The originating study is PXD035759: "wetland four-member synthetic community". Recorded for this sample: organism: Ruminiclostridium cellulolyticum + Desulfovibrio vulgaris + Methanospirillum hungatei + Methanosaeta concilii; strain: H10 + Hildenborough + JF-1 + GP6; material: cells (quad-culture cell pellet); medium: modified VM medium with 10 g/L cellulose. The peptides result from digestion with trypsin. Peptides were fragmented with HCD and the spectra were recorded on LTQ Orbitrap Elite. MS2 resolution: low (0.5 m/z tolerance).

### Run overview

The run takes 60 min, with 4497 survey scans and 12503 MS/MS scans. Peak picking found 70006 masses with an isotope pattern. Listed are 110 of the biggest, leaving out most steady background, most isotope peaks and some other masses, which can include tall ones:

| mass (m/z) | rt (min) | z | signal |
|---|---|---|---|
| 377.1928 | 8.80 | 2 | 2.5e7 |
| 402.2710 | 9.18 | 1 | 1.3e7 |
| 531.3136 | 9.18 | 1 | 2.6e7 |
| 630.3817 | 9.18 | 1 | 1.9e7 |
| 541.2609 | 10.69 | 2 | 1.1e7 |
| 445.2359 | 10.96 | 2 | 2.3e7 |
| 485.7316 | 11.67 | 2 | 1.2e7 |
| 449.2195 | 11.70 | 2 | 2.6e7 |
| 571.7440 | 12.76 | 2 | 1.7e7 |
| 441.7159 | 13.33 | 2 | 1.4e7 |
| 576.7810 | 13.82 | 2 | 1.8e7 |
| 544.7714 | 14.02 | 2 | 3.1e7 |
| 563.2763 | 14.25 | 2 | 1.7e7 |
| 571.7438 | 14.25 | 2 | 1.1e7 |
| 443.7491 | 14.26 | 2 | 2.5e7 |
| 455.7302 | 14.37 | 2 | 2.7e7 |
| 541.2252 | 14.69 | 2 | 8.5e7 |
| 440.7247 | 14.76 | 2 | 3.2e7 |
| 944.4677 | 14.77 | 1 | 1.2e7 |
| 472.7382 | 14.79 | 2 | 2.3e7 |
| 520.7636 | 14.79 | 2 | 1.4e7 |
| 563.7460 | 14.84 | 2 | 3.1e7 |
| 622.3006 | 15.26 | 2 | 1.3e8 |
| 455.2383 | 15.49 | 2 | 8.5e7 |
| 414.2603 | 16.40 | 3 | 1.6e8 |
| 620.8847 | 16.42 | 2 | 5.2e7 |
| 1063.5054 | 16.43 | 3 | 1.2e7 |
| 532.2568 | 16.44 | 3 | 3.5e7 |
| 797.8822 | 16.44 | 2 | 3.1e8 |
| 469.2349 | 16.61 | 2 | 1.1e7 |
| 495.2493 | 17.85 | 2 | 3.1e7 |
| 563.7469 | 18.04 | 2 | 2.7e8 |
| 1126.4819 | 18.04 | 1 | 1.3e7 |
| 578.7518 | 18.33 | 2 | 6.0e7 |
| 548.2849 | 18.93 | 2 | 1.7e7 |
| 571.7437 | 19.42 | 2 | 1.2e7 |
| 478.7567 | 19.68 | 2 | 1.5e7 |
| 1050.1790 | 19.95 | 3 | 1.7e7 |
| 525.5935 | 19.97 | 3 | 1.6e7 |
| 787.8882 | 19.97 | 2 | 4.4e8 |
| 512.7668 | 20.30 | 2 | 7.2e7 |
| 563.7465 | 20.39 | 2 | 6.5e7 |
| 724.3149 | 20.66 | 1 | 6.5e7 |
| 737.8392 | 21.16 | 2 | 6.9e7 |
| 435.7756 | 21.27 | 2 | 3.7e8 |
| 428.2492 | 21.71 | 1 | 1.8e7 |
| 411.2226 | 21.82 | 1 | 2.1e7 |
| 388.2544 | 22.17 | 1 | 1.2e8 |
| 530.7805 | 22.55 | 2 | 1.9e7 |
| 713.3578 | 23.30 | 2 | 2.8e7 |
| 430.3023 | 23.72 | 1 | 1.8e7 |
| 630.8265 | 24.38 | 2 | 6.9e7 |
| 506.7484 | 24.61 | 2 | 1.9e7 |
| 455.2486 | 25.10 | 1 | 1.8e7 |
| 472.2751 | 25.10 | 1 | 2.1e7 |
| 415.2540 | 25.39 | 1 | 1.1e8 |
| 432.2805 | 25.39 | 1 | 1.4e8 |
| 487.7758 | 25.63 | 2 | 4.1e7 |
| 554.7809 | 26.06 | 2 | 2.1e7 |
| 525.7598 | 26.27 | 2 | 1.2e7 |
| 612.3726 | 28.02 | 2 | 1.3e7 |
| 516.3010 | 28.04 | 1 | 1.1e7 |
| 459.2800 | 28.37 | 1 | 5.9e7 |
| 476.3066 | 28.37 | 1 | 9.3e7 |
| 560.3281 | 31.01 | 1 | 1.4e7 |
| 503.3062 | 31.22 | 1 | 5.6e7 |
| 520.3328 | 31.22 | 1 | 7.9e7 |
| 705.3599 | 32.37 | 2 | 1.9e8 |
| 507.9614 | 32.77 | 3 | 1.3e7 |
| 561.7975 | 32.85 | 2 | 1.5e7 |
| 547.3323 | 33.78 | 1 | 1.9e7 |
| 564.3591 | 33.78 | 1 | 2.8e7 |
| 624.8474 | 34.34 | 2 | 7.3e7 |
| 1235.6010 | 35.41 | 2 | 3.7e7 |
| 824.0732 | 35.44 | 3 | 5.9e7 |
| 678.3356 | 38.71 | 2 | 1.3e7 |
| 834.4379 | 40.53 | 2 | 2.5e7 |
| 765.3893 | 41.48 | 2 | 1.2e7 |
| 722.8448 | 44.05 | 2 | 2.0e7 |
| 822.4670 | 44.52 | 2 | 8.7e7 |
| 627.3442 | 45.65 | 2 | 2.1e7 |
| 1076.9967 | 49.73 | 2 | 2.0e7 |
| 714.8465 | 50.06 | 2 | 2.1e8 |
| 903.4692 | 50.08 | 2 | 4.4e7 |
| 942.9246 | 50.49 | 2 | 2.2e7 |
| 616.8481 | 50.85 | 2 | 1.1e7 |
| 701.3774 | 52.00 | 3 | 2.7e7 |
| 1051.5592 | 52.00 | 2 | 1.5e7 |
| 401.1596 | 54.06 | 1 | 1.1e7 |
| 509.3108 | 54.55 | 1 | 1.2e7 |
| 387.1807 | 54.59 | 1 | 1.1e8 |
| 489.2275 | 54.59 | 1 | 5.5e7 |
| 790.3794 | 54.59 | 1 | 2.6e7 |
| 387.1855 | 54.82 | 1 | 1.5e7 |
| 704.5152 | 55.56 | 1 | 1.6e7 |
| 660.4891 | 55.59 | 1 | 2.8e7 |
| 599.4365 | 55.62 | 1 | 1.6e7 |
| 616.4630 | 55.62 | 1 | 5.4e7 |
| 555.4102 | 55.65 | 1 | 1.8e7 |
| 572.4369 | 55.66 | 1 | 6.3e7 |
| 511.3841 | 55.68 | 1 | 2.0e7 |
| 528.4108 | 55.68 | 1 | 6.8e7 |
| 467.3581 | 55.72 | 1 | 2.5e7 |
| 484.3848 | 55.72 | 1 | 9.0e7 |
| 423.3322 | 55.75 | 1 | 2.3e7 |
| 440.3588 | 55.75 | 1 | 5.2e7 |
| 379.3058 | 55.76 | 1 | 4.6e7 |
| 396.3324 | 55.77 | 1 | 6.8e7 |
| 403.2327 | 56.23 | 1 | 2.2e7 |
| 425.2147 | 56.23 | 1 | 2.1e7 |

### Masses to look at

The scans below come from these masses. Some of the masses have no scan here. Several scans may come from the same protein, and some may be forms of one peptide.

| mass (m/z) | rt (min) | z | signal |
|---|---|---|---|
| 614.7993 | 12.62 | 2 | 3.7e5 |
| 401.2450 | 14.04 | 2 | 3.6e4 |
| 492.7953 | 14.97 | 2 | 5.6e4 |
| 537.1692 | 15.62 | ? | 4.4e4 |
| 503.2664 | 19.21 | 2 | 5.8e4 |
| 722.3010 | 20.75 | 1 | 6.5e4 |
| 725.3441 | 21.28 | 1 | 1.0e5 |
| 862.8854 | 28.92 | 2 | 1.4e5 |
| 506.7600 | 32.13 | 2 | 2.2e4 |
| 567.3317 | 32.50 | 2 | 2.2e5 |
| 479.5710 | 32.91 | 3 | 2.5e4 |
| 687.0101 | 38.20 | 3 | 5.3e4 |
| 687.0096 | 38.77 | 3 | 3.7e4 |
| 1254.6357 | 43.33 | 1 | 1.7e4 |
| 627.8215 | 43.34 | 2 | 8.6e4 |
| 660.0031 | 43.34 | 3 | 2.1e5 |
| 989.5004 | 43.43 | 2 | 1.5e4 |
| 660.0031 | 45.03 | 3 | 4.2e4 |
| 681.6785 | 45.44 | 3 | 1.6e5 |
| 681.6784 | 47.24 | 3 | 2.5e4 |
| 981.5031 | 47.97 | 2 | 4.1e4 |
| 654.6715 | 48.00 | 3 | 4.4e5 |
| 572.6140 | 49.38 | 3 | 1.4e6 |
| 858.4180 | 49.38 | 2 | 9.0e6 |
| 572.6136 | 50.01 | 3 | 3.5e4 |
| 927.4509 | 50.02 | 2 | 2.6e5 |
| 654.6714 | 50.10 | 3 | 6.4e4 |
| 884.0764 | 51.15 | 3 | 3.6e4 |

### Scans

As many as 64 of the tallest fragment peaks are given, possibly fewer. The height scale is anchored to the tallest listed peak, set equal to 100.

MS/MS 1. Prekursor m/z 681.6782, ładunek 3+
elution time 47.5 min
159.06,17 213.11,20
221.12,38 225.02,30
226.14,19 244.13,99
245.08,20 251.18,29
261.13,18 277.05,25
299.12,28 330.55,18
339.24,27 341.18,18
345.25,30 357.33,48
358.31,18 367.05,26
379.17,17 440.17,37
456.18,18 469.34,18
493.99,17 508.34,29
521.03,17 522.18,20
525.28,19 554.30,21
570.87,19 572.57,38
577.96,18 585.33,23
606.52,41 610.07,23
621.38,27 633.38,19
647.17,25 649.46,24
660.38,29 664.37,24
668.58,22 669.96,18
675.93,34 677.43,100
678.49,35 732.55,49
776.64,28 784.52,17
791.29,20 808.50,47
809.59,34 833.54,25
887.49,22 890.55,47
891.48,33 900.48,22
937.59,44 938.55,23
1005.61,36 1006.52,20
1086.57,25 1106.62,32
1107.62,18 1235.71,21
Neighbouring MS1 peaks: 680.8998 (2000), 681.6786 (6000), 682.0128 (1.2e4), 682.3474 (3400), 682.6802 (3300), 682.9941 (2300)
Best candidate: LHQLNAMETDGTFEVLPK
Conf.: 99%
Other candidates: -
Marked peaks:
| m/z | ion |
|---|---|
| 244.13 | y(2) +PK |
| 357.33 | y(3) +L |
| 585.33 | y(5) +EV |
| 732.55 | y(6) +F |
| 367.05 | y(6)++ |
| 833.54 | y(7) +T |
| 890.55 | y(8) +G |
| 1005.61 | y(9) +D |
| 1106.62 | y(10) +T |
| 1235.71 | y(11) +E |
| 776.64 | y(14)++ +NAM |
| 251.18 | b(2) +LH |
| 379.17 | b(3) +Q |
| 677.43 | b(6) +LNA |
| 808.50 | b(7) +M |
| 937.59 | b(8) +E |
| 469.34 | b(8)++ |
| 900.48 | b(16)++ |
| 660.38 | b(6)-NH3 |
| 649.46 | a(6) |
| 339.24 | b(6)++ or y(3)-H2O |
| 675.93 | parent-H2O+++ |
| 678.49 | b(6) isotope |
| 891.48 | y(8) isotope |
| 938.55 | b(8) isotope |
| 1006.52 | y(9) isotope |
| 1107.62 | y(10) isotope |

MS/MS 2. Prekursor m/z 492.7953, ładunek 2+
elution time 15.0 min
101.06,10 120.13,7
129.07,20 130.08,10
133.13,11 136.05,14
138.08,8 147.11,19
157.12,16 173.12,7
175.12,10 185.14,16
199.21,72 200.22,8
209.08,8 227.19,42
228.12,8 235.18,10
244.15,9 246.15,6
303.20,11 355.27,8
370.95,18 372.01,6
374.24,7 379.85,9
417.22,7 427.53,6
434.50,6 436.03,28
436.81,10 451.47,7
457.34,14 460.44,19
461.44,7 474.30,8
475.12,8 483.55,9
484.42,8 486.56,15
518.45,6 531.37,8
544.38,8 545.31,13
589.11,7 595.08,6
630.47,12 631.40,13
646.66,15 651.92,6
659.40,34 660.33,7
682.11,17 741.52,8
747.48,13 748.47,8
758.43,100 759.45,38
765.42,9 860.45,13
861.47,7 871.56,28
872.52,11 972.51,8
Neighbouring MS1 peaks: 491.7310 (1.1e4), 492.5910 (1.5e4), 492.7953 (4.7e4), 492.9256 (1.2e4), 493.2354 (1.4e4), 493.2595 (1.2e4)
Best candidate: ILVNQNGVK
Conf.: 99%
Other candidates: -
Marked peaks:
| m/z | ion |
|---|---|
| 147.11 | y(1) +K |
| 246.15 | y(2) +V |
| 303.20 | y(3) +G |
| 417.22 | y(4) +N |
| 545.31 | y(5) +Q |
| 659.40 | y(6) +N |
| 758.43 | y(7) +V |
| 379.85 | y(7)++ |
| 871.56 | y(8) +L |
| 227.19 | b(2) +IL |
| 129.07 | y(1)-H2O |
| 741.52 | y(7)-NH3 |
| 199.21 | a(2) |
| 660.33 | y(6) isotope |
| 759.45 | y(7) isotope |
| 872.52 | y(8) isotope |

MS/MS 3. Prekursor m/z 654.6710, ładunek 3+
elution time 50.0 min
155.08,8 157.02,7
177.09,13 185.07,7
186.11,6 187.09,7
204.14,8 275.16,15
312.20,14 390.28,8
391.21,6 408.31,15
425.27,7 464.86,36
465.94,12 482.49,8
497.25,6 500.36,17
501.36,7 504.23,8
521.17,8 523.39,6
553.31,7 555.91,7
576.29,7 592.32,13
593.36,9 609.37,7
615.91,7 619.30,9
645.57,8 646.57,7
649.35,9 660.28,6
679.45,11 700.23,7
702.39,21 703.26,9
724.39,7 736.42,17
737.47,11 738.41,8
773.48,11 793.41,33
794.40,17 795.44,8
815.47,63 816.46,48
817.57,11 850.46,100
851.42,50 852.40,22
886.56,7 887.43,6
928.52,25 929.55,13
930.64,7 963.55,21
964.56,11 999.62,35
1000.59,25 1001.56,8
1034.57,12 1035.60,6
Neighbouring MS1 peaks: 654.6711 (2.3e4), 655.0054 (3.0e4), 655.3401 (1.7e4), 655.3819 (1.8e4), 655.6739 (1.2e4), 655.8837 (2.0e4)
Best candidate: DFKPDVIIAIGGGSAMDAGK
Conf.: 99%
Other candidates: -
Marked peaks:
| m/z | ion |
|---|---|
| 204.14 | y(2) +GK |
| 275.16 | y(3) +A |
| 390.28 | y(4) +D |
| 521.17 | y(5) +M |
| 592.32 | y(6) +A |
| 679.45 | y(7) +S |
| 736.42 | y(8) +G |
| 793.41 | y(9) +G |
| 850.46 | y(10) +G |
| 963.55 | y(11) +I |
| 482.49 | y(11)++ |
| 1034.57 | y(12) +A |
| 702.39 | b(6) |
| 815.47 | b(7) +I |
| 408.31 | b(7)++ |
| 928.52 | b(8) +I |
| 464.86 | b(8)++ |
| 999.62 | b(9) +A |
| 500.36 | b(9)++ |
| 504.23 | y(5)-NH3 |
| 703.26 | b(6) isotope |
| 794.40 | y(9) isotope |
| 851.42 | y(10) isotope |
| 929.55 | b(8) isotope |
| 964.56 | y(11) isotope |
| 1000.59 | b(9) isotope |
| 1035.60 | y(12) isotope |

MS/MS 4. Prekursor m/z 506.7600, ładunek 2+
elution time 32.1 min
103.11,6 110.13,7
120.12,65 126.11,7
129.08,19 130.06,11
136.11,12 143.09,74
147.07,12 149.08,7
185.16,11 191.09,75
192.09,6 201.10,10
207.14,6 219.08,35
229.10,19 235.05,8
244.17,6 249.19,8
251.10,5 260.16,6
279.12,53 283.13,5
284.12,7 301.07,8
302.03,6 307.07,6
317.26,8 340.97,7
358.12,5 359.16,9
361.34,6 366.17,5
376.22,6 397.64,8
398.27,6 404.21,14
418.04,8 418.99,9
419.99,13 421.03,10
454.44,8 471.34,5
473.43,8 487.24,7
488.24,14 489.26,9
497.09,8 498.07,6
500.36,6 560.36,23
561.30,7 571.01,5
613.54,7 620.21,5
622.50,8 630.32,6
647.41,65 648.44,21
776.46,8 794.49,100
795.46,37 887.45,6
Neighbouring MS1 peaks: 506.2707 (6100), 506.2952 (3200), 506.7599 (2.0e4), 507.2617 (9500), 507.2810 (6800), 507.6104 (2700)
Best candidate: SMFSGVSGLK
Conf.: 99%
Other candidates: -
Marked peaks:
| m/z | ion |
|---|---|
| 147.07 | y(1) +K |
| 260.16 | y(2) +L |
| 317.26 | y(3) +G |
| 404.21 | y(4) +S |
| 560.36 | y(6) +GV |
| 647.41 | y(7) +S |
| 794.49 | y(8) +F |
| 219.08 | b(2) +SM |
| 366.17 | b(3) +F |
| 129.08 | y(1)-H2O |
| 630.32 | y(7)-NH3 |
| 776.46 | y(8)-H2O |
| 454.44 | y(9)-H2O++ |
| 201.10 | b(2)-H2O |
| 191.09 | a(2) |
| 120.12 | F immonium |
| 561.30 | y(6) isotope |
| 648.44 | y(7) isotope |
| 795.46 | y(8) isotope |

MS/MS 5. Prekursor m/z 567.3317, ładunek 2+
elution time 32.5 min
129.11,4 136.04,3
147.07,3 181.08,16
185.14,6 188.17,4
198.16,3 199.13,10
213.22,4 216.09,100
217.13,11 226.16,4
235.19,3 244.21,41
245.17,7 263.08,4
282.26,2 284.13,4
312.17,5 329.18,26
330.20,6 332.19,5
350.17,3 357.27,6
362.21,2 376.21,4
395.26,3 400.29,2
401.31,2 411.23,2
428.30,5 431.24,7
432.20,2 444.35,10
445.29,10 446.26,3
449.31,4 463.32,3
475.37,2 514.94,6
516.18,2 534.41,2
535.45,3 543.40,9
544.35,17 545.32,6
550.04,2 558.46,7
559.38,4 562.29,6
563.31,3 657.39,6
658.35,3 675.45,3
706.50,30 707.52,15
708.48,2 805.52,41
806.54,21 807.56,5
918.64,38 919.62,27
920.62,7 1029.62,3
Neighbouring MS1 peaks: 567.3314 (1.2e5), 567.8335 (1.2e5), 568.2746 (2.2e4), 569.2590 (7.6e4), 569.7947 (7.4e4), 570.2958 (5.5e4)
Best candidate: SQIVYVSIPK
Conf.: 99%
Other candidates: -
Marked peaks:
| m/z | ion |
|---|---|
| 147.07 | y(1) +K |
| 244.21 | y(2) +P |
| 357.27 | y(3) +I |
| 444.35 | y(4) +S |
| 543.40 | y(5) +V |
| 706.50 | y(6) +Y |
| 805.52 | y(7) +V |
| 918.64 | y(8) +I |
| 216.09 | b(2) +SQ |
| 329.18 | b(3) +I |
| 428.30 | b(4) +V |
| 129.11 | y(1)-H2O |
| 226.16 | y(2)-H2O |
| 1029.62 | y(9)-NH3 |
| 198.16 | b(2)-H2O |
| 199.13 | b(2)-NH3 |
| 312.17 | b(3)-NH3 |
| 411.23 | b(4)-NH3 |
| 188.17 | a(2) |
| 400.29 | a(4) |
| 136.04 | Y immonium |
| 707.52 | y(6) isotope |
| 806.54 | y(7) isotope |
| 919.62 | y(8) isotope |

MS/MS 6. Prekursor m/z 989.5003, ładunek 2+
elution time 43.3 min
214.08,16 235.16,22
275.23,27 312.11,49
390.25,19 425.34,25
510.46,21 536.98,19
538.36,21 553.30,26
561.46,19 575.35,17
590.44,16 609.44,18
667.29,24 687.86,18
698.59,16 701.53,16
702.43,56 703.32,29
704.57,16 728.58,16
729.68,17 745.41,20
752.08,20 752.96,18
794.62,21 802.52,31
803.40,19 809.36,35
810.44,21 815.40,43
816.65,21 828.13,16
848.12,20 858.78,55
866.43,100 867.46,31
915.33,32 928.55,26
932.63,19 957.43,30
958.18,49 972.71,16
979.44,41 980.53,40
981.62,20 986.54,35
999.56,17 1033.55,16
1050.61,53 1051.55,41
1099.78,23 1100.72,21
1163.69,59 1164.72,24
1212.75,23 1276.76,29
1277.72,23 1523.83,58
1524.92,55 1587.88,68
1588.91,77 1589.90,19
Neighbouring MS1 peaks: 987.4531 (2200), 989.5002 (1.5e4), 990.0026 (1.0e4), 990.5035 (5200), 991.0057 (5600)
Compared with scan 3, the neutral mass is about 15.99 Da heavier. Shared peaks include that scan's b(6), b(7), b(8), b(9), y(3) and y(4). Shifted by that mass: that scan's y(9) to 809.36, y(10) to 866.43, y(11) to 979.44, y(12) to 1050.61.
Best candidate: DFKPDVIIAIGGGSAM[+15.9949]DAGK
Conf.: 99%
Other candidates: -
Marked peaks:
| m/z | ion |
|---|---|
| 275.23 | y(3) +AGK |
| 390.25 | y(4) +D |
| 809.36 | y(9) |
| 866.43 | y(10) +G |
| 979.44 | y(11) +I |
| 1050.61 | y(12) +A |
| 1163.69 | y(13) +I |
| 1276.76 | y(14) +I |
| 1587.88 | y(17) +PDV |
| 794.62 | y(17)++ |
| 858.78 | y(18)++ +K |
| 702.43 | b(6) |
| 815.40 | b(7) +I |
| 928.55 | b(8) +I |
| 999.56 | b(9) +A |
| 1588.91 | b(16) |
| 1033.55 | y(12)-NH3 |
| 235.16 | a(2) |
| 575.35 | a(5) |
| 703.32 | b(6) isotope |
| 810.44 | y(9) isotope |
| 867.46 | y(10) isotope |
| 1051.55 | y(12) isotope |
| 1164.72 | y(13) isotope |
| 1277.72 | y(14) isotope |
| 1589.90 | b(16) isotope |

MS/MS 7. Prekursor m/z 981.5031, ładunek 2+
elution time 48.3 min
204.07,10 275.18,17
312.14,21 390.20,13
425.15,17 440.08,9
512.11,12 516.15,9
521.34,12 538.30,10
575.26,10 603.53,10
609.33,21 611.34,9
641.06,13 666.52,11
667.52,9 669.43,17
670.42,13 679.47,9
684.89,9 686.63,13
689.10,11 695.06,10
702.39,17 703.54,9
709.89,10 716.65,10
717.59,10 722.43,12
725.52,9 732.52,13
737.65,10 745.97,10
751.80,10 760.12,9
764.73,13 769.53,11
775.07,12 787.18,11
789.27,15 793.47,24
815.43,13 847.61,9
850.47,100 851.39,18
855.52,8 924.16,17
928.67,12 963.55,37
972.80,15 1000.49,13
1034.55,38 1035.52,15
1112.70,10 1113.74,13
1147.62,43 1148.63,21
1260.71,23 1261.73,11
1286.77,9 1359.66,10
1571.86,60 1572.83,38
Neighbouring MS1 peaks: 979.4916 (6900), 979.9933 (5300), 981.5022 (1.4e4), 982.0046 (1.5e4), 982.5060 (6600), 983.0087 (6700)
The same neutral mass as scan 3, at another charge, but 2 min earlier. The peaks in common include that scan's y(3), y(4), y(5), y(7), y(9), y(10), y(11) and y(12).
Best candidate: DFKPDVIIAIGGGSAMDAGK
Conf.: 99%
Other candidates: -
Marked peaks:
| m/z | ion |
|---|---|
| 204.07 | y(2) +GK |
| 275.18 | y(3) +A |
| 390.20 | y(4) +D |
| 521.34 | y(5) +M |
| 679.47 | y(7) +SA |
| 793.47 | y(9) +GG |
| 850.47 | y(10) +G |
| 963.55 | y(11) +I |
| 1034.55 | y(12) +A |
| 1147.62 | y(13) +I |
| 1260.71 | y(14) +I |
| 1359.66 | y(15) +V |
| 1571.86 | y(17) +PD |
| 924.16 | y(19)++ +FK |
| 702.39 | b(6) |
| 815.43 | b(7) +I |
| 928.67 | b(8) +I |
| 1112.70 | b(10) +AI |
| 575.26 | y(6)-NH3 or a(5) |
| 972.80 | parent-H2O++ |
| 703.54 | b(6) isotope |
| 851.39 | y(10) isotope |
| 1035.52 | y(12) isotope |
| 1148.63 | y(13) isotope |
| 1261.73 | y(14) isotope |

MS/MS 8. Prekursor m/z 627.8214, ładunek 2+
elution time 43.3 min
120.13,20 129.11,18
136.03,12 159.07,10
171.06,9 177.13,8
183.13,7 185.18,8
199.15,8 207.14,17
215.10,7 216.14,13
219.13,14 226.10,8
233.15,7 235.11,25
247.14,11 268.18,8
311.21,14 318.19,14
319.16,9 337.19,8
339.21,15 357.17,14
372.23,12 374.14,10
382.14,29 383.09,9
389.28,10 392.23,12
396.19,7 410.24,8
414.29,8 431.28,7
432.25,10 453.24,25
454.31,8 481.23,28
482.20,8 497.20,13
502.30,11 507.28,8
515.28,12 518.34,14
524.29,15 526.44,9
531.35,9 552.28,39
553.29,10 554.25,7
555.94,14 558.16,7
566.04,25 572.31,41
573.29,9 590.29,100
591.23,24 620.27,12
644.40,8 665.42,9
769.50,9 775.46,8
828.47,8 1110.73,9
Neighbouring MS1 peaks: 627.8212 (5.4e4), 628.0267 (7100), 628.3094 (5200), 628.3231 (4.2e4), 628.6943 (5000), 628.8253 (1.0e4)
Best candidate: AYFVAIPTSAGTG
Conf.: 99%
Other candidates: -
Marked peaks:
| m/z | ion |
|---|---|
| 177.13 | y(2) +TG |
| 392.23 | y(5) +SAG |
| 590.29 | y(7) +PT |
| 235.11 | b(2) +AY |
| 382.14 | b(3) +F |
| 481.23 | b(4) +V |
| 552.28 | b(5) +A |
| 665.42 | b(6) +I |
| 159.07 | y(2)-H2O |
| 216.14 | y(3)-H2O |
| 374.14 | y(5)-H2O |
| 572.31 | y(7)-H2O |
| 207.14 | a(2) |
| 453.24 | a(4) |
| 524.29 | a(5) |
| 120.13 | F immonium |
| 136.03 | Y immonium |
| 383.09 | b(3) isotope |
| 482.20 | b(4) isotope |
| 553.29 | b(5) isotope |
| 573.29 | y(7)-H2O isotope |
| 591.23 | y(7) isotope |

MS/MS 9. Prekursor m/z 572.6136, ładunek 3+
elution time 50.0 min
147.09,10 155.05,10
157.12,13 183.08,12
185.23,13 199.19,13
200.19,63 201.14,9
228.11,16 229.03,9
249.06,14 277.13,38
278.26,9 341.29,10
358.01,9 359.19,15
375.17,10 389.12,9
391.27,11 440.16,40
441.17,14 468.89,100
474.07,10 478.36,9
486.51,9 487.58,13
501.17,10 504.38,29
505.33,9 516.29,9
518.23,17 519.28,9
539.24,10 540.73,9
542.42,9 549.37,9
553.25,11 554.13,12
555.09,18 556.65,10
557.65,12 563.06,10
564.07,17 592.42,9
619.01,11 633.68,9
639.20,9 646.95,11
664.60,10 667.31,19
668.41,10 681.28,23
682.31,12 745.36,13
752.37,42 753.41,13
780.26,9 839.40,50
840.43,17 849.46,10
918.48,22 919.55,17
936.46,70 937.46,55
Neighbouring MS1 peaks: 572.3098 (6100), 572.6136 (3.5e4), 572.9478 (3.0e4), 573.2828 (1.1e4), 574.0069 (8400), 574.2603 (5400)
Best candidate: NIFEYLPSAYENGAK
Conf.: 99%
Other candidates: -
Marked peaks:
| m/z | ion |
|---|---|
| 147.09 | y(1) +K |
| 389.12 | y(4) +NGA |
| 518.23 | y(5) +E |
| 681.28 | y(6) +Y |
| 341.29 | y(6)++ |
| 752.37 | y(7) +A |
| 839.40 | y(8) +S |
| 936.46 | y(9) +P |
| 468.89 | y(9)++ |
| 228.11 | b(2) +NI |
| 375.17 | b(3) +F |
| 667.31 | b(5) +EY |
| 664.60 | b(11)++ |
| 200.19 | a(2) or y(2)-H2O |
| 668.41 | b(5) isotope |
| 682.31 | y(6) isotope |
| 753.41 | y(7) isotope |
| 840.43 | y(8) isotope |

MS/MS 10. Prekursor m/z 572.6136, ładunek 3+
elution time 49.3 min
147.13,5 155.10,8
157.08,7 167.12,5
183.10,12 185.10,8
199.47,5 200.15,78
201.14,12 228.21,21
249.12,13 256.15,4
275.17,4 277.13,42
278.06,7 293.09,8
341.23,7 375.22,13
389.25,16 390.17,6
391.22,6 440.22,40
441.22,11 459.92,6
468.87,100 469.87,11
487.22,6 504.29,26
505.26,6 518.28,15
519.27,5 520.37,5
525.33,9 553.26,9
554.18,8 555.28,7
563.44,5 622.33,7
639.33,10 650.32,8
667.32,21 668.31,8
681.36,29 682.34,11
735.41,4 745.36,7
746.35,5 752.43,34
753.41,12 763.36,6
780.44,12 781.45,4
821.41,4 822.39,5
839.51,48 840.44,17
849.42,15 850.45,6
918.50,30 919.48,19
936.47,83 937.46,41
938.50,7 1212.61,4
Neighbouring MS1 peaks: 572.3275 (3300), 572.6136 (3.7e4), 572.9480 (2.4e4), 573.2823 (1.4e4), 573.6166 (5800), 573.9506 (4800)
The same precursor as scan 9. Recurring here: scan 9's y(4), y(5), y(6), y(6)++, y(7), y(8), y(9) and y(9)++.
Best candidate: NIFEYLPSAYENGAK
Conf.: 99%
Other candidates: -
Marked peaks:
| m/z | ion |
|---|---|
| 147.13 | y(1) +K |
| 275.17 | y(3) +GA |
| 389.25 | y(4) +N |
| 518.28 | y(5) +E |
| 681.36 | y(6) +Y |
| 341.23 | y(6)++ |
| 752.43 | y(7) +A |
| 839.51 | y(8) +S |
| 936.47 | y(9) +P |
| 468.87 | y(9)++ |
| 525.33 | y(10)++ +L |
| 1212.61 | y(11) +Y |
| 228.21 | b(2) +NI |
| 375.22 | b(3) +F |
| 504.29 | b(4) +E |
| 667.32 | b(5) +Y |
| 780.44 | b(6) +L |
| 735.41 | y(7)-NH3 |
| 821.41 | y(8)-H2O |
| 822.39 | y(8)-NH3 |
| 459.92 | y(9)-H2O++ |
| 487.22 | b(4)-NH3 |
| 650.32 | b(5)-NH3 |
| 763.36 | b(6)-NH3 |
| 639.33 | a(5) |
| 200.15 | a(2) or y(2)-H2O |
| 390.17 | y(4) isotope |
| 505.26 | b(4) isotope |
| 519.27 | y(5) isotope |
| 668.31 | b(5) isotope |
| 682.34 | y(6) isotope |
| 753.41 | y(7) isotope |
| 781.45 | b(6) isotope |
| 840.44 | y(8) isotope |
| 937.46 | y(9) isotope |

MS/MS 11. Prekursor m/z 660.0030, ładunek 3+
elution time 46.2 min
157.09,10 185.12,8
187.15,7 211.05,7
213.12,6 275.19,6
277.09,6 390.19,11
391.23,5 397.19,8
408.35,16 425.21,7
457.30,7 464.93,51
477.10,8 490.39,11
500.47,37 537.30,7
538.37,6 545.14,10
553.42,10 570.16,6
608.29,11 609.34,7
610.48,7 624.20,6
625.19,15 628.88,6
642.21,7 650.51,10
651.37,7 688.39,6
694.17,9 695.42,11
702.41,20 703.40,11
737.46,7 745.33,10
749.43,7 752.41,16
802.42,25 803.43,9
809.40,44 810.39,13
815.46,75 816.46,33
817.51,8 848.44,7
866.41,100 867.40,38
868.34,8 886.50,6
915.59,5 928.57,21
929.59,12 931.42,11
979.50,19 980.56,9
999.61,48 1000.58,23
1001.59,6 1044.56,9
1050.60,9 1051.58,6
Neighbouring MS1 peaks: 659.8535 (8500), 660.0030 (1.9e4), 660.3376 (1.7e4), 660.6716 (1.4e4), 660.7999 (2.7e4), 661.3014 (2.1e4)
The same neutral mass as scan 6, at another charge, but 3 min later. The peaks in common include scan 6's b(8), b(9), y(3), y(4), y(9), y(10), y(11) and y(12).
Best candidate: DFKPDVIIAIGGGSAM[+15.9949]DAGK
Conf.: 99%
Other candidates: -
Marked peaks:
| m/z | ion |
|---|---|
| 275.19 | y(3) +AGK |
| 390.19 | y(4) +D |
| 537.30 | y(5) +M[+15.9949] |
| 608.29 | y(6) +A |
| 695.42 | y(7) +S |
| 752.41 | y(8) +G |
| 809.40 | y(9) +G |
| 866.41 | y(10) +G |
| 979.50 | y(11) +I |
| 490.39 | y(11)++ |
| 1050.60 | y(12) +A |
| 688.39 | y(15)++ +VII |
| 702.41 | b(6) |
| 815.46 | b(7) +I |
| 408.35 | b(7)++ |
| 928.57 | b(8) +I |
| 464.93 | b(8)++ |
| 999.61 | b(9) +A |
| 500.47 | b(9)++ |
| 848.44 | y(10)-H2O |
| 703.40 | b(6) isotope |
| 810.39 | y(9) isotope |
| 816.46 | b(7) isotope |
| 867.40 | y(10) isotope |
| 929.59 | b(8) isotope |
| 980.56 | y(11) isotope |
| 1000.58 | b(9) isotope |
| 1051.58 | y(12) isotope |

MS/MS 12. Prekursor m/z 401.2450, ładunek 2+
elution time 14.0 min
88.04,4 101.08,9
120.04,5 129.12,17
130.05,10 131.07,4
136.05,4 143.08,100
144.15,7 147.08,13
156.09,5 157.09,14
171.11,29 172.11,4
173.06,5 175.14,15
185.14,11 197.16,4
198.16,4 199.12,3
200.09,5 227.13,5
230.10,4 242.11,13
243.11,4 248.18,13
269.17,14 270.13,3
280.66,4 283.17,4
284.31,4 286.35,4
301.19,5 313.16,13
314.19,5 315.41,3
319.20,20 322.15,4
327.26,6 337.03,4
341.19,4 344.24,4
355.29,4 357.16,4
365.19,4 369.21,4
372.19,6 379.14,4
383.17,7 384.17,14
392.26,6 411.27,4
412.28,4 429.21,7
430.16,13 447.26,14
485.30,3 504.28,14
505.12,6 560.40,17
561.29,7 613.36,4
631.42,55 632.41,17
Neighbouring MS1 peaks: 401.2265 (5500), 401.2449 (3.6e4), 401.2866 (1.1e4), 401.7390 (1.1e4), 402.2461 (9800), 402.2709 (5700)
Best candidate: GLALQATK
Conf.: 99%
Other candidates: -
Marked peaks:
| m/z | ion |
|---|---|
| 147.08 | y(1) +K |
| 248.18 | y(2) +T |
| 319.20 | y(3) +A |
| 447.26 | y(4) +Q |
| 560.40 | y(5) +L |
| 631.42 | y(6) +A |
| 171.11 | b(2) +GL |
| 242.11 | b(3) +A |
| 355.29 | b(4) +L |
| 129.12 | y(1)-H2O |
| 301.19 | y(3)-H2O |
| 429.21 | y(4)-H2O |
| 613.36 | y(6)-H2O |
| 143.08 | a(2) |
| 327.26 | a(4) |
| 561.29 | y(5) isotope |
| 632.41 | y(6) isotope |

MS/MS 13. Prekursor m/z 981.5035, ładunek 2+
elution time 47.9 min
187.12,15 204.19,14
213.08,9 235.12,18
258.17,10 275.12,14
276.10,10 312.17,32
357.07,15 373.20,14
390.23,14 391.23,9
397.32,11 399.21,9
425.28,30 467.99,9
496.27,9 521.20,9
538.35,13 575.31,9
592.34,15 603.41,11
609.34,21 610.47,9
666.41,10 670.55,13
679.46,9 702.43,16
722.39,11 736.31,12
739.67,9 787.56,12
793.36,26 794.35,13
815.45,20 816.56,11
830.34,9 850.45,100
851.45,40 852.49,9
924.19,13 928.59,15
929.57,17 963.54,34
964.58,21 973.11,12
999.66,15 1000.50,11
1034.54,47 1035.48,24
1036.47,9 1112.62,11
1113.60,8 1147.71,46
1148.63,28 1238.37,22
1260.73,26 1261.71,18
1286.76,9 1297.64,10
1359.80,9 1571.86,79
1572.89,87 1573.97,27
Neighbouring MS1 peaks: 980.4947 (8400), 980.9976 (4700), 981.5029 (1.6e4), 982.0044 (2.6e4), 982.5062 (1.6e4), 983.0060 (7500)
Same precursor as scan 7 and at about the same time. The peaks in common include scan 7's y(10), y(11), y(12), y(13), y(14), y(15), y(17) and y(19)++.
Best candidate: DFKPDVIIAIGGGSAMDAGK
Conf.: 99%
Other candidates: -
Marked peaks:
| m/z | ion |
|---|---|
| 204.19 | y(2) +GK |
| 275.12 | y(3) +A |
| 390.23 | y(4) +D |
| 521.20 | y(5) +M |
| 592.34 | y(6) +A |
| 679.46 | y(7) +S |
| 736.31 | y(8) +G |
| 793.36 | y(9) +G |
| 850.45 | y(10) +G |
| 963.54 | y(11) +I |
| 1034.54 | y(12) +A |
| 1147.71 | y(13) +I |
| 1260.73 | y(14) +I |
| 1359.80 | y(15) +V |
| 1571.86 | y(17) +PD |
| 924.19 | y(19)++ +FK |
| 391.23 | b(3) +DFK |
| 603.41 | b(5) +PD |
| 702.43 | b(6) +V |
| 815.45 | b(7) +I |
| 928.59 | b(8) +I |
| 999.66 | b(9) +A |
| 1112.62 | b(10) +I |
| 1572.89 | b(16) |
| 258.17 | y(3)-NH3 |
| 235.12 | a(2) |
| 373.20 | y(4)-NH3 or b(3)-H2O |
| 575.31 | a(5) or y(6)-NH3 |
| 794.35 | y(9) isotope |
| 816.56 | b(7) isotope |
| 851.45 | y(10) isotope |
| 964.58 | y(11) isotope |
| 1000.50 | b(9) isotope |
| 1035.48 | y(12) isotope |
| 1113.60 | b(10) isotope |
| 1148.63 | y(13) isotope |
| 1261.71 | y(14) isotope |
| 1573.97 | b(16) isotope |

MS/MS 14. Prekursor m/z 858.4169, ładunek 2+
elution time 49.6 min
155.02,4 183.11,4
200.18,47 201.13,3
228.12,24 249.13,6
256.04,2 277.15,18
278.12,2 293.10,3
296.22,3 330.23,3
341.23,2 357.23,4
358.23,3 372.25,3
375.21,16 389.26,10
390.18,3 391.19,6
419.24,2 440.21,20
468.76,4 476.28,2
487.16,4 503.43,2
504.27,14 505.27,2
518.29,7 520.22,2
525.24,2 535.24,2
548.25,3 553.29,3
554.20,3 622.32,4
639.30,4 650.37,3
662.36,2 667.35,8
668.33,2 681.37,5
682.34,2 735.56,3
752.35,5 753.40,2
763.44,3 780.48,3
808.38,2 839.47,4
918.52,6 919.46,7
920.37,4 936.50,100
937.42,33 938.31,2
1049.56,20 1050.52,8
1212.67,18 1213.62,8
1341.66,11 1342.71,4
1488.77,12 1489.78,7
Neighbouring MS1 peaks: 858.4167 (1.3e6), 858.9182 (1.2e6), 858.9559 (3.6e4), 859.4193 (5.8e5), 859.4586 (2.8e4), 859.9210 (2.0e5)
Same neutral mass as scan 9, in a different charge state and at about the same time. The peaks in common include that scan's b(3), b(5), y(4), y(5), y(6), y(8), y(9) and y(9)++.
Best candidate: NIFEYLPSAYENGAK
Conf.: 99%
Other candidates: -
Marked peaks:
| m/z | ion |
|---|---|
| 389.26 | y(4) |
| 518.29 | y(5) +E |
| 681.37 | y(6) +Y |
| 839.47 | y(8) +SA |
| 936.50 | y(9) +P |
| 468.76 | y(9)++ |
| 1049.56 | y(10) +L |
| 1212.67 | y(11) +Y |
| 1341.66 | y(12) +E |
| 1488.77 | y(13) +F |
| 228.12 | b(2) +NI |
| 375.21 | b(3) +F |
| 504.27 | b(4) +E |
| 667.35 | b(5) +Y |
| 780.48 | b(6) +L |
| 372.25 | y(4)-NH3 |
| 918.52 | y(9)-H2O |
| 919.46 | y(9)-NH3 |
| 357.23 | b(3)-H2O |
| 487.16 | b(4)-NH3 |
| 650.37 | b(5)-NH3 |
| 763.44 | b(6)-NH3 |
| 200.18 | a(2) |
| 476.28 | a(4) |
| 639.30 | a(5) |
| 390.18 | y(4) isotope |
| 505.27 | b(4) isotope |
| 668.33 | b(5) isotope |
| 682.34 | y(6) isotope |
| 920.37 | y(9)-NH3 isotope |
| 937.42 | y(9) isotope |
| 1050.52 | y(10) isotope |
| 1213.62 | y(11) isotope |
| 1342.71 | y(12) isotope |
| 1489.78 | y(13) isotope |

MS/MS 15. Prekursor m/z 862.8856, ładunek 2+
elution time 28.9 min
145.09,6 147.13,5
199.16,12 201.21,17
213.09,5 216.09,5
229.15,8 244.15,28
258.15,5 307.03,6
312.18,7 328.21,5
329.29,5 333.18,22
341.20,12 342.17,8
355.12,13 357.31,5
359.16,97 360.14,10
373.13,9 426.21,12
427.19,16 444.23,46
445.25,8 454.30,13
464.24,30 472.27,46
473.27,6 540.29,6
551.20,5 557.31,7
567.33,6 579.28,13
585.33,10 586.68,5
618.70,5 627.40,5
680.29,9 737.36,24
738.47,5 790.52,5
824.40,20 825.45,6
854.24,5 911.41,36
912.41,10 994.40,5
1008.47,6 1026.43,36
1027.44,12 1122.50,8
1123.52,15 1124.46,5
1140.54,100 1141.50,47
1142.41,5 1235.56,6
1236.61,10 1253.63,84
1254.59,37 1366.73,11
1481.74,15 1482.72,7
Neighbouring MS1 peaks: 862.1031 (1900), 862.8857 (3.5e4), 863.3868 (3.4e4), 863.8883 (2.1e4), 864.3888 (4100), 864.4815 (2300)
Best candidate: SGVDIINDSSGTDMGEK
Conf.: 99%
Other candidates: -
Marked peaks:
| m/z | ion |
|---|---|
| 147.13 | y(1) +K |
| 333.18 | y(3) +GE |
| 464.24 | y(4) +M |
| 579.28 | y(5) +D |
| 680.29 | y(6) +T |
| 737.36 | y(7) +G |
| 824.40 | y(8) +S |
| 911.41 | y(9) +S |
| 1026.43 | y(10) +D |
| 1140.54 | y(11) +N |
| 1253.63 | y(12) +I |
| 627.40 | y(12)++ |
| 1366.73 | y(13) +I |
| 1481.74 | y(14) +D |
| 145.09 | b(2) +SG |
| 244.15 | b(3) +V |
| 359.16 | b(4) +D |
| 472.27 | b(5) +I |
| 585.33 | b(6) +I |
| 258.15 | y(2)-H2O |
| 1008.47 | y(10)-H2O |
| 1122.50 | y(11)-H2O |
| 1123.52 | y(11)-NH3 |
| 1235.56 | y(12)-H2O |
| 1236.61 | y(12)-NH3 |
| 341.20 | b(4)-H2O |
| 454.30 | b(5)-H2O |
| 567.33 | b(6)-H2O |
| 216.09 | a(3) |
| 444.23 | a(5) |
| 557.31 | a(6) |
| 360.14 | b(4) isotope |
| 473.27 | b(5) isotope |
| 738.47 | y(7) isotope |
| 825.45 | y(8) isotope |
| 912.41 | y(9) isotope |
| 1027.44 | y(10) isotope |
| 1124.46 | y(11)-NH3 isotope |
| 1141.50 | y(11) isotope |
| 1254.59 | y(12) isotope |
| 1482.72 | y(14) isotope |

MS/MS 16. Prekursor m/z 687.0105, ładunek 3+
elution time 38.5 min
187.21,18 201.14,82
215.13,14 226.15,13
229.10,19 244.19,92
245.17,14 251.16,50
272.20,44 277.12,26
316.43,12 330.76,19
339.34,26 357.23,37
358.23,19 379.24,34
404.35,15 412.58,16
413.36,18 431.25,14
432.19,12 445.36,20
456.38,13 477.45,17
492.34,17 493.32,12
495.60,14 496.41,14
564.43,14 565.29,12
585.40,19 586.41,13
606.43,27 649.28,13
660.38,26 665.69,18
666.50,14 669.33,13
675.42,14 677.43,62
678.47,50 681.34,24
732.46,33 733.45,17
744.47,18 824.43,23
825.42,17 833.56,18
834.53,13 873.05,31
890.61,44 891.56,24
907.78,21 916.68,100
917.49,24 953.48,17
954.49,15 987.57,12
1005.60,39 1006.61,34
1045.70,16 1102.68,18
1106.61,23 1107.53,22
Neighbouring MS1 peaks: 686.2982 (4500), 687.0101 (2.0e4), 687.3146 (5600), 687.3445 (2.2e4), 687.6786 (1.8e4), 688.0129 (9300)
Compared with scan 1, this peptide measures about 16.00 Da heavier. The peaks in common include that scan's y(2), y(3), y(5), y(6), y(7), y(8), y(9) and y(10). Moved by the same mass, divided by the ion's charge: that scan's b(7) to 824.43, b(8) to 953.48, b(8)++ to 477.45.
Best candidate: LHQLNAM[+15.9949]ETDGTFEVLPK
Conf.: 99%
Other candidates: -
Marked peaks:
| m/z | ion |
|---|---|
| 244.19 | y(2) +PK |
| 357.23 | y(3) +L |
| 456.38 | y(4) +V |
| 585.40 | y(5) +E |
| 732.46 | y(6) +F |
| 833.56 | y(7) +T |
| 890.61 | y(8) +G |
| 1005.60 | y(9) +D |
| 1106.61 | y(10) +T |
| 251.16 | b(2) +LH |
| 379.24 | b(3) +Q |
| 492.34 | b(4) +L |
| 606.43 | b(5) +N |
| 677.43 | b(6) +A |
| 824.43 | b(7) +M[+15.9949] |
| 953.48 | b(8) +E |
| 477.45 | b(8)++ |
| 226.15 | y(2)-H2O |
| 987.57 | y(9)-H2O |
| 660.38 | b(6)-NH3 |
| 339.34 | b(6)++ or y(3)-H2O |
| 681.34 | parent-H2O+++ |
| 733.45 | y(6) isotope |
| 891.56 | y(8) isotope |

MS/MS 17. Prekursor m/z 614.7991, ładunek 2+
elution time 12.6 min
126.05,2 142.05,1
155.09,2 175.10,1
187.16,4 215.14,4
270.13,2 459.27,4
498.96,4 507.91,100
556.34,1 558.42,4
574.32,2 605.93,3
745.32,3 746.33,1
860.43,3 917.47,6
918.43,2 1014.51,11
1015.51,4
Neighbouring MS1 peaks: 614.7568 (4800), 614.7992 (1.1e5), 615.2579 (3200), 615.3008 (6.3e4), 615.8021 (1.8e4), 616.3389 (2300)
Best candidate: LTPGN[+0.9840]GNDANVR
Conf.: 70%
Other candidates: LTPGNGN[+0.9840]DANVR [25%]
Same sequence; the site is what is uncertain.
Marked peaks (first sequence):
| m/z | ion |
|---|---|
| 175.10 | y(1) +R |
| 459.27 | y(4) +ANV |
| 574.32 | y(5) +D |
| 745.32 | y(7) +GN |
| 860.43 | y(8) +N[+0.9840] |
| 917.47 | y(9) +G |
| 1014.51 | y(10) +P |
| 507.91 | y(10)++ |
| 558.42 | y(11)++ +T |
| 215.14 | b(2) +LT |
| 556.34 | y(5)-H2O |
| 498.96 | y(10)-H2O++ |
| 187.16 | a(2) |
| 605.93 | parent-H2O++ |
| 746.33 | y(7) isotope |
| 918.43 | y(9) isotope |
| 1015.51 | y(10) isotope |

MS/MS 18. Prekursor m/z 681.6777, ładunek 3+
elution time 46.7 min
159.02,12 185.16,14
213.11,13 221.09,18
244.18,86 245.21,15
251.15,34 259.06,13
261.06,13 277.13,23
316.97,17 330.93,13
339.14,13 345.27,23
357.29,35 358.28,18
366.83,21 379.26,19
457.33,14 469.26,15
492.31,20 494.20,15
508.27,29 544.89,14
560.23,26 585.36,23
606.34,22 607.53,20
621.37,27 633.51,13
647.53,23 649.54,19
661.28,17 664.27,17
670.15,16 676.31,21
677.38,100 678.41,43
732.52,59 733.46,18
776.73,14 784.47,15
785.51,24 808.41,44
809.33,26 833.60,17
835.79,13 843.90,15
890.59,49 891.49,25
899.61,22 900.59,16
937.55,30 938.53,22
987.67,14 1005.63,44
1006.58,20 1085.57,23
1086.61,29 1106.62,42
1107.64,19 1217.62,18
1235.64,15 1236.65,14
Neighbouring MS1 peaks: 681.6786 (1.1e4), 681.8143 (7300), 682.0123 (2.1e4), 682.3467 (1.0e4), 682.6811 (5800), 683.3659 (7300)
Same precursor as scan 1. The peaks in common include scan 1's y(6), y(6)++, y(7), y(8), y(9), y(10), y(11) and y(14)++.
Best candidate: LHQLNAMETDGTFEVLPK
Conf.: 99%
Other candidates: -
Marked peaks:
| m/z | ion |
|---|---|
| 244.18 | y(2) +PK |
| 357.29 | y(3) +L |
| 585.36 | y(5) +EV |
| 732.52 | y(6) +F |
| 366.83 | y(6)++ |
| 833.60 | y(7) +T |
| 890.59 | y(8) +G |
| 1005.63 | y(9) +D |
| 1106.62 | y(10) +T |
| 1235.64 | y(11) +E |
| 776.73 | y(14)++ +NAM |
| 251.15 | b(2) +LH |
| 379.26 | b(3) +Q |
| 492.31 | b(4) +L |
| 606.34 | b(5) +N |
| 677.38 | b(6) +A |
| 808.41 | b(7) +M |
| 937.55 | b(8) +E |
| 469.26 | b(8)++ |
| 843.90 | b(15)++ |
| 1217.62 | y(11)-H2O |
| 647.53 | b(12)-H2O++ |
| 785.51 | b(14)-H2O++ |
| 678.41 | b(6) isotope |
| 733.46 | y(6) isotope |
| 809.33 | b(7) isotope |
| 891.49 | y(8) isotope |
| 938.53 | b(8) isotope |
| 1006.58 | y(9) isotope |
| 1107.64 | y(10) isotope |
| 1236.65 | y(11) isotope |

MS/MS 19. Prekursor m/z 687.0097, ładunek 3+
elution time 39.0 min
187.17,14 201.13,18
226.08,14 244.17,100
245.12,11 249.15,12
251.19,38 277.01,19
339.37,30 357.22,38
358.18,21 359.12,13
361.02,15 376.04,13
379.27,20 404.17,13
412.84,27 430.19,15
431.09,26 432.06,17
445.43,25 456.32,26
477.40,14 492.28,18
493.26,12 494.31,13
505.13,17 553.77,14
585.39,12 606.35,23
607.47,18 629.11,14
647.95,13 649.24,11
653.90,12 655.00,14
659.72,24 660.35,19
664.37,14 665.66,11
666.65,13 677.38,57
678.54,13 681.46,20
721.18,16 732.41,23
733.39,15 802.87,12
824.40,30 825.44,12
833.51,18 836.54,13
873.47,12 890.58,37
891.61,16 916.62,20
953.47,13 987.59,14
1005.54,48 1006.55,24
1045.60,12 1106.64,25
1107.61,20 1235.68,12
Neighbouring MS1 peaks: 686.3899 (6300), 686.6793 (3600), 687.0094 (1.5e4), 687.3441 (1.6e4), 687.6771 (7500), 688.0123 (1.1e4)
Same precursor as scan 16 and at about the same time. Recurring here: scan 16's y(3), y(4), y(5), y(6), y(7), y(8), y(9) and y(10).
Best candidate: LHQLNAM[+15.9949]ETDGTFEVLPK
Conf.: 99%
Other candidates: -
Marked peaks:
| m/z | ion |
|---|---|
| 244.17 | y(2) +PK |
| 357.22 | y(3) +L |
| 456.32 | y(4) +V |
| 585.39 | y(5) +E |
| 732.41 | y(6) +F |
| 833.51 | y(7) +T |
| 890.58 | y(8) +G |
| 1005.54 | y(9) +D |
| 1106.64 | y(10) +T |
| 553.77 | y(10)++ |
| 1235.68 | y(11) +E |
| 251.19 | b(2) +LH |
| 379.27 | b(3) +Q |
| 492.28 | b(4) +L |
| 606.35 | b(5) +N |
| 677.38 | b(6) +A |
| 339.37 | b(6)++ |
| 824.40 | b(7) +M[+15.9949] |
| 412.84 | b(7)++ |
| 953.47 | b(8) +E |
| 477.40 | b(8)++ |
| 664.37 | b(12)++ |
| 873.47 | y(8)-NH3 |
| 660.35 | b(6)-NH3 |
| 678.54 | b(6) isotope |
| 825.44 | b(7) isotope |
| 891.61 | y(8) isotope |
| 1006.55 | y(9) isotope |
| 1107.61 | y(10) isotope |

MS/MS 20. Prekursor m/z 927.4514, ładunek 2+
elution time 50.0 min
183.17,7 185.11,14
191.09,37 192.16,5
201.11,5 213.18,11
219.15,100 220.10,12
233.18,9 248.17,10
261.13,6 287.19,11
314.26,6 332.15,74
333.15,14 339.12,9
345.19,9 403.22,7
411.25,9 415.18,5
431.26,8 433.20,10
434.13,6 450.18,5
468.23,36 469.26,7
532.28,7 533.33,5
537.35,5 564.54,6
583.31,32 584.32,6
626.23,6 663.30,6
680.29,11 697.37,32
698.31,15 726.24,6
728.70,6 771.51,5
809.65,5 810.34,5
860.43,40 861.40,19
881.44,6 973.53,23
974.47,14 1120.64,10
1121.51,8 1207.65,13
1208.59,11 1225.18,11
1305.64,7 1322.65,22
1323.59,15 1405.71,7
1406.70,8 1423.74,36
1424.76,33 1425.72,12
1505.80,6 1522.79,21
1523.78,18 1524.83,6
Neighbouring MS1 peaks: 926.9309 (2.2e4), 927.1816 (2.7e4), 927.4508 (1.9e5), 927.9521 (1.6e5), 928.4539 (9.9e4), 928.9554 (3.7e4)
Best candidate: AFIVTDSFLYNN[+0.9840]GYTK
Conf.: 98%
Other candidates: -
Marked peaks:
| m/z | ion |
|---|---|
| 248.17 | y(2) +TK |
| 411.25 | y(3) +Y |
| 468.23 | y(4) +G |
| 583.31 | y(5) +N[+0.9840] |
| 697.37 | y(6) +N |
| 860.43 | y(7) +Y |
| 973.53 | y(8) +L |
| 1120.64 | y(9) +F |
| 1207.65 | y(10) +S |
| 1322.65 | y(11) +D |
| 1423.74 | y(12) +T |
| 1522.79 | y(13) +V |
| 219.15 | b(2) +AF |
| 332.15 | b(3) +I |
| 431.26 | b(4) +V |
| 532.28 | b(5) +T |
| 881.44 | b(8) +DSF |
| 450.18 | y(4)-H2O |
| 680.29 | y(6)-NH3 |
| 1305.64 | y(11)-NH3 |
| 1405.71 | y(12)-H2O |
| 1406.70 | y(12)-NH3 |
| 1505.80 | y(13)-NH3 |
| 201.11 | b(2)-H2O |
| 314.26 | b(3)-H2O |
| 191.09 | a(2) |
| 403.22 | a(4) |
| 469.26 | y(4) isotope |
| 584.32 | y(5) isotope |
| 698.31 | y(6) isotope |
| 861.40 | y(7) isotope |
| 974.47 | y(8) isotope |
| 1121.51 | y(9) isotope |
| 1208.59 | y(10) isotope |
| 1323.59 | y(11) isotope |
| 1424.76 | y(12) isotope |
| 1523.78 | y(13) isotope |

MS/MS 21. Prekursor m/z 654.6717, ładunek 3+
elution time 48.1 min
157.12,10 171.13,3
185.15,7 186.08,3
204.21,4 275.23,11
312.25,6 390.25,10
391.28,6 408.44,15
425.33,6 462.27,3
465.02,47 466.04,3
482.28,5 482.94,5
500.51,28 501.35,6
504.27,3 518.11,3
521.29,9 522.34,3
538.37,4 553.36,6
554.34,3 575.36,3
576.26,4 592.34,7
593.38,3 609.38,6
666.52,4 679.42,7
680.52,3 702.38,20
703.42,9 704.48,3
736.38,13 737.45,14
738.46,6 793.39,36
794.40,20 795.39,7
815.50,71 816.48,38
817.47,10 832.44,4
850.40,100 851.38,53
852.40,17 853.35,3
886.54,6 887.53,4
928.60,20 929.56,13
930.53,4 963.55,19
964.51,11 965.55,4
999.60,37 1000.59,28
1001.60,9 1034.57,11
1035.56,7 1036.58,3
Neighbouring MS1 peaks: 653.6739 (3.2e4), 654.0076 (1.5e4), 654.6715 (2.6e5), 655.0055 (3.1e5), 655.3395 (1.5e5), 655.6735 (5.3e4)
The same neutral mass as scan 13, at another charge and at about the same time. The peaks in common include scan 13's y(5), y(6), y(7), y(8), y(9), y(10), y(11) and y(12).
Best candidate: DFKPDVIIAIGGGSAMDAGK
Conf.: 99%
Other candidates: -
Marked peaks:
| m/z | ion |
|---|---|
| 204.21 | y(2) +GK |
| 275.23 | y(3) +A |
| 390.25 | y(4) +D |
| 521.29 | y(5) +M |
| 592.34 | y(6) +A |
| 679.42 | y(7) +S |
| 736.38 | y(8) +G |
| 793.39 | y(9) +G |
| 850.40 | y(10) +G |
| 963.55 | y(11) +I |
| 482.28 | y(11)++ |
| 1034.57 | y(12) +A |
| 702.38 | b(6) |
| 815.50 | b(7) +I |
| 408.44 | b(7)++ |
| 928.60 | b(8) +I |
| 465.02 | b(8)++ |
| 999.60 | b(9) +A |
| 500.51 | b(9)++ |
| 504.27 | y(5)-NH3 |
| 832.44 | y(10)-H2O |
| 522.34 | y(5) isotope |
| 593.38 | y(6) isotope |
| 703.42 | b(6) isotope |
| 794.40 | y(9) isotope |
| 816.48 | b(7) isotope |
| 851.38 | y(10) isotope |
| 929.56 | b(8) isotope |
| 964.51 | y(11) isotope |
| 1000.59 | b(9) isotope |
| 1035.56 | y(12) isotope |

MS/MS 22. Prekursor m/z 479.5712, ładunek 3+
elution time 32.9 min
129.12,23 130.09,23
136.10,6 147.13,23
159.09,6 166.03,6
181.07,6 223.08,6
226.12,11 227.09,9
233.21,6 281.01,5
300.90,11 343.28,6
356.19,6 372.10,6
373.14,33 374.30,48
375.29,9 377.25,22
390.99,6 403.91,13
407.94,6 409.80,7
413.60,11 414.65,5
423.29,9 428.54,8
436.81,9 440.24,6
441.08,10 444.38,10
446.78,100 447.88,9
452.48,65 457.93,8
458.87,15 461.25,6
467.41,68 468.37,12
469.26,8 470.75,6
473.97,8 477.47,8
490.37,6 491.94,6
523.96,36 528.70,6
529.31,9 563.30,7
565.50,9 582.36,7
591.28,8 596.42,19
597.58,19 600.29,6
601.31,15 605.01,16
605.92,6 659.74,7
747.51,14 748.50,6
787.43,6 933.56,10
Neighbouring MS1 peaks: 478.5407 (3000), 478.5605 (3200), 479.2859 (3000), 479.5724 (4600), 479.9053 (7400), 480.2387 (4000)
Best candidate: ENM[+15.9949]LWFRAPEK
Conf.: 99%
Other candidates: -
Marked peaks:
| m/z | ion |
|---|---|
| 147.13 | y(1) +K |
| 444.38 | y(4) +APE |
| 600.29 | y(5) +R |
| 300.90 | y(5)++ |
| 747.51 | y(6) +F |
| 374.30 | y(6)++ |
| 933.56 | y(7) +W |
| 467.41 | y(7)++ |
| 523.96 | y(8)++ +L |
| 436.81 | y(10)+++ +NM[+15.9949] |
| 129.12 | y(1)-H2O |
| 582.36 | y(5)-H2O |
| 226.12 | b(2)-H2O |
| 373.14 | y(3) or b(3)-H2O |
| 159.09 | W immonium |
| 748.50 | y(6) isotope |

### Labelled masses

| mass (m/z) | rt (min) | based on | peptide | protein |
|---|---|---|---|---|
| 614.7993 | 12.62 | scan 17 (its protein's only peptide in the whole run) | LTPGN[+0.9840]GNDANVR (site uncertain) | Plasmid maintenance system antidote protein, XRE family (B8I007) (rests on one peptide) |
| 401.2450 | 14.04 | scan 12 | GLALQATK | Aldehyde-alcohol dehydrogenase (B8I0G2) |
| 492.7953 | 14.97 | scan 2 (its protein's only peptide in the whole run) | ILVNQNGVK | Phosphoribosyltransferase (B8I5Y1) (rests on one peptide) |
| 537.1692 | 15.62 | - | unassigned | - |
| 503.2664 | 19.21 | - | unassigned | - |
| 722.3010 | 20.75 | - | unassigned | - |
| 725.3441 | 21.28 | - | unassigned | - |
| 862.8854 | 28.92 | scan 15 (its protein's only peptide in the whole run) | SGVDIINDSSGTDMGEK | Competence protein ComEA helix-hairpin-helix repeat protein (B8I1C7) (rests on one peptide) |
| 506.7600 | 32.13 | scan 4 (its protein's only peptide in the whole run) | SMFSGVSGLK | Flagellar hook protein FlgE (B8I3P5) (rests on one peptide) |
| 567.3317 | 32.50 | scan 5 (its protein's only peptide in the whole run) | SQIVYVSIPK | Cell division protein FtsL (B8I6G7) (rests on one peptide) |
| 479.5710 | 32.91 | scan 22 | ENM[+15.9949]LWFRAPEK | Aldehyde-alcohol dehydrogenase (B8I0G2) |
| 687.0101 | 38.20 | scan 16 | LHQLNAM[+15.9949]ETDGTFEVLPK | rpsB |
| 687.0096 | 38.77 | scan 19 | LHQLNAM[+15.9949]ETDGTFEVLPK | rpsB |
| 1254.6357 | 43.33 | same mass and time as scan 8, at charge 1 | AYFVAIPTSAGTG | Aldehyde-alcohol dehydrogenase (B8I0G2) |
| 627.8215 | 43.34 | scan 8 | AYFVAIPTSAGTG | Aldehyde-alcohol dehydrogenase (B8I0G2) |
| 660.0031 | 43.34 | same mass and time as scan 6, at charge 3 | DFKPDVIIAIGGGSAM[+15.9949]DAGK | Aldehyde-alcohol dehydrogenase (B8I0G2) |
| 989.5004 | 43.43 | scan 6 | DFKPDVIIAIGGGSAM[+15.9949]DAGK | Aldehyde-alcohol dehydrogenase (B8I0G2) |
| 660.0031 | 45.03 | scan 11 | DFKPDVIIAIGGGSAM[+15.9949]DAGK | Aldehyde-alcohol dehydrogenase (B8I0G2) |
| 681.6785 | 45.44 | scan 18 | LHQLNAMETDGTFEVLPK | rpsB |
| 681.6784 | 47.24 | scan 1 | LHQLNAMETDGTFEVLPK | rpsB |
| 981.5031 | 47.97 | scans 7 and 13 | DFKPDVIIAIGGGSAMDAGK | Aldehyde-alcohol dehydrogenase (B8I0G2) |
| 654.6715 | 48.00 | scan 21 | DFKPDVIIAIGGGSAMDAGK | Aldehyde-alcohol dehydrogenase (B8I0G2) |
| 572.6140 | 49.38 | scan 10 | NIFEYLPSAYENGAK | Aldehyde-alcohol dehydrogenase (B8I0G2) |
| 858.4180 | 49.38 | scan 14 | NIFEYLPSAYENGAK | Aldehyde-alcohol dehydrogenase (B8I0G2) |
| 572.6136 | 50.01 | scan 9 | NIFEYLPSAYENGAK | Aldehyde-alcohol dehydrogenase (B8I0G2) |
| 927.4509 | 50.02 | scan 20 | AFIVTDSFLYNN[+0.9840]GYTK | Aldehyde-alcohol dehydrogenase (B8I0G2) |
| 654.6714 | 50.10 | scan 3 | DFKPDVIIAIGGGSAMDAGK | Aldehyde-alcohol dehydrogenase (B8I0G2) |
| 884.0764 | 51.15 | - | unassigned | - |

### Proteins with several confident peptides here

- Scans 3, 6, 7, 8, 9, 10, 11, 12, 13, 14, 20, 21 and 22: 6 peptides of Aldehyde-alcohol dehydrogenase (Ccel_3198, B8I0G2). These scans cover residues 452-462, 486-501, 538-557, 594-606 and 677-699 of its 867 residues.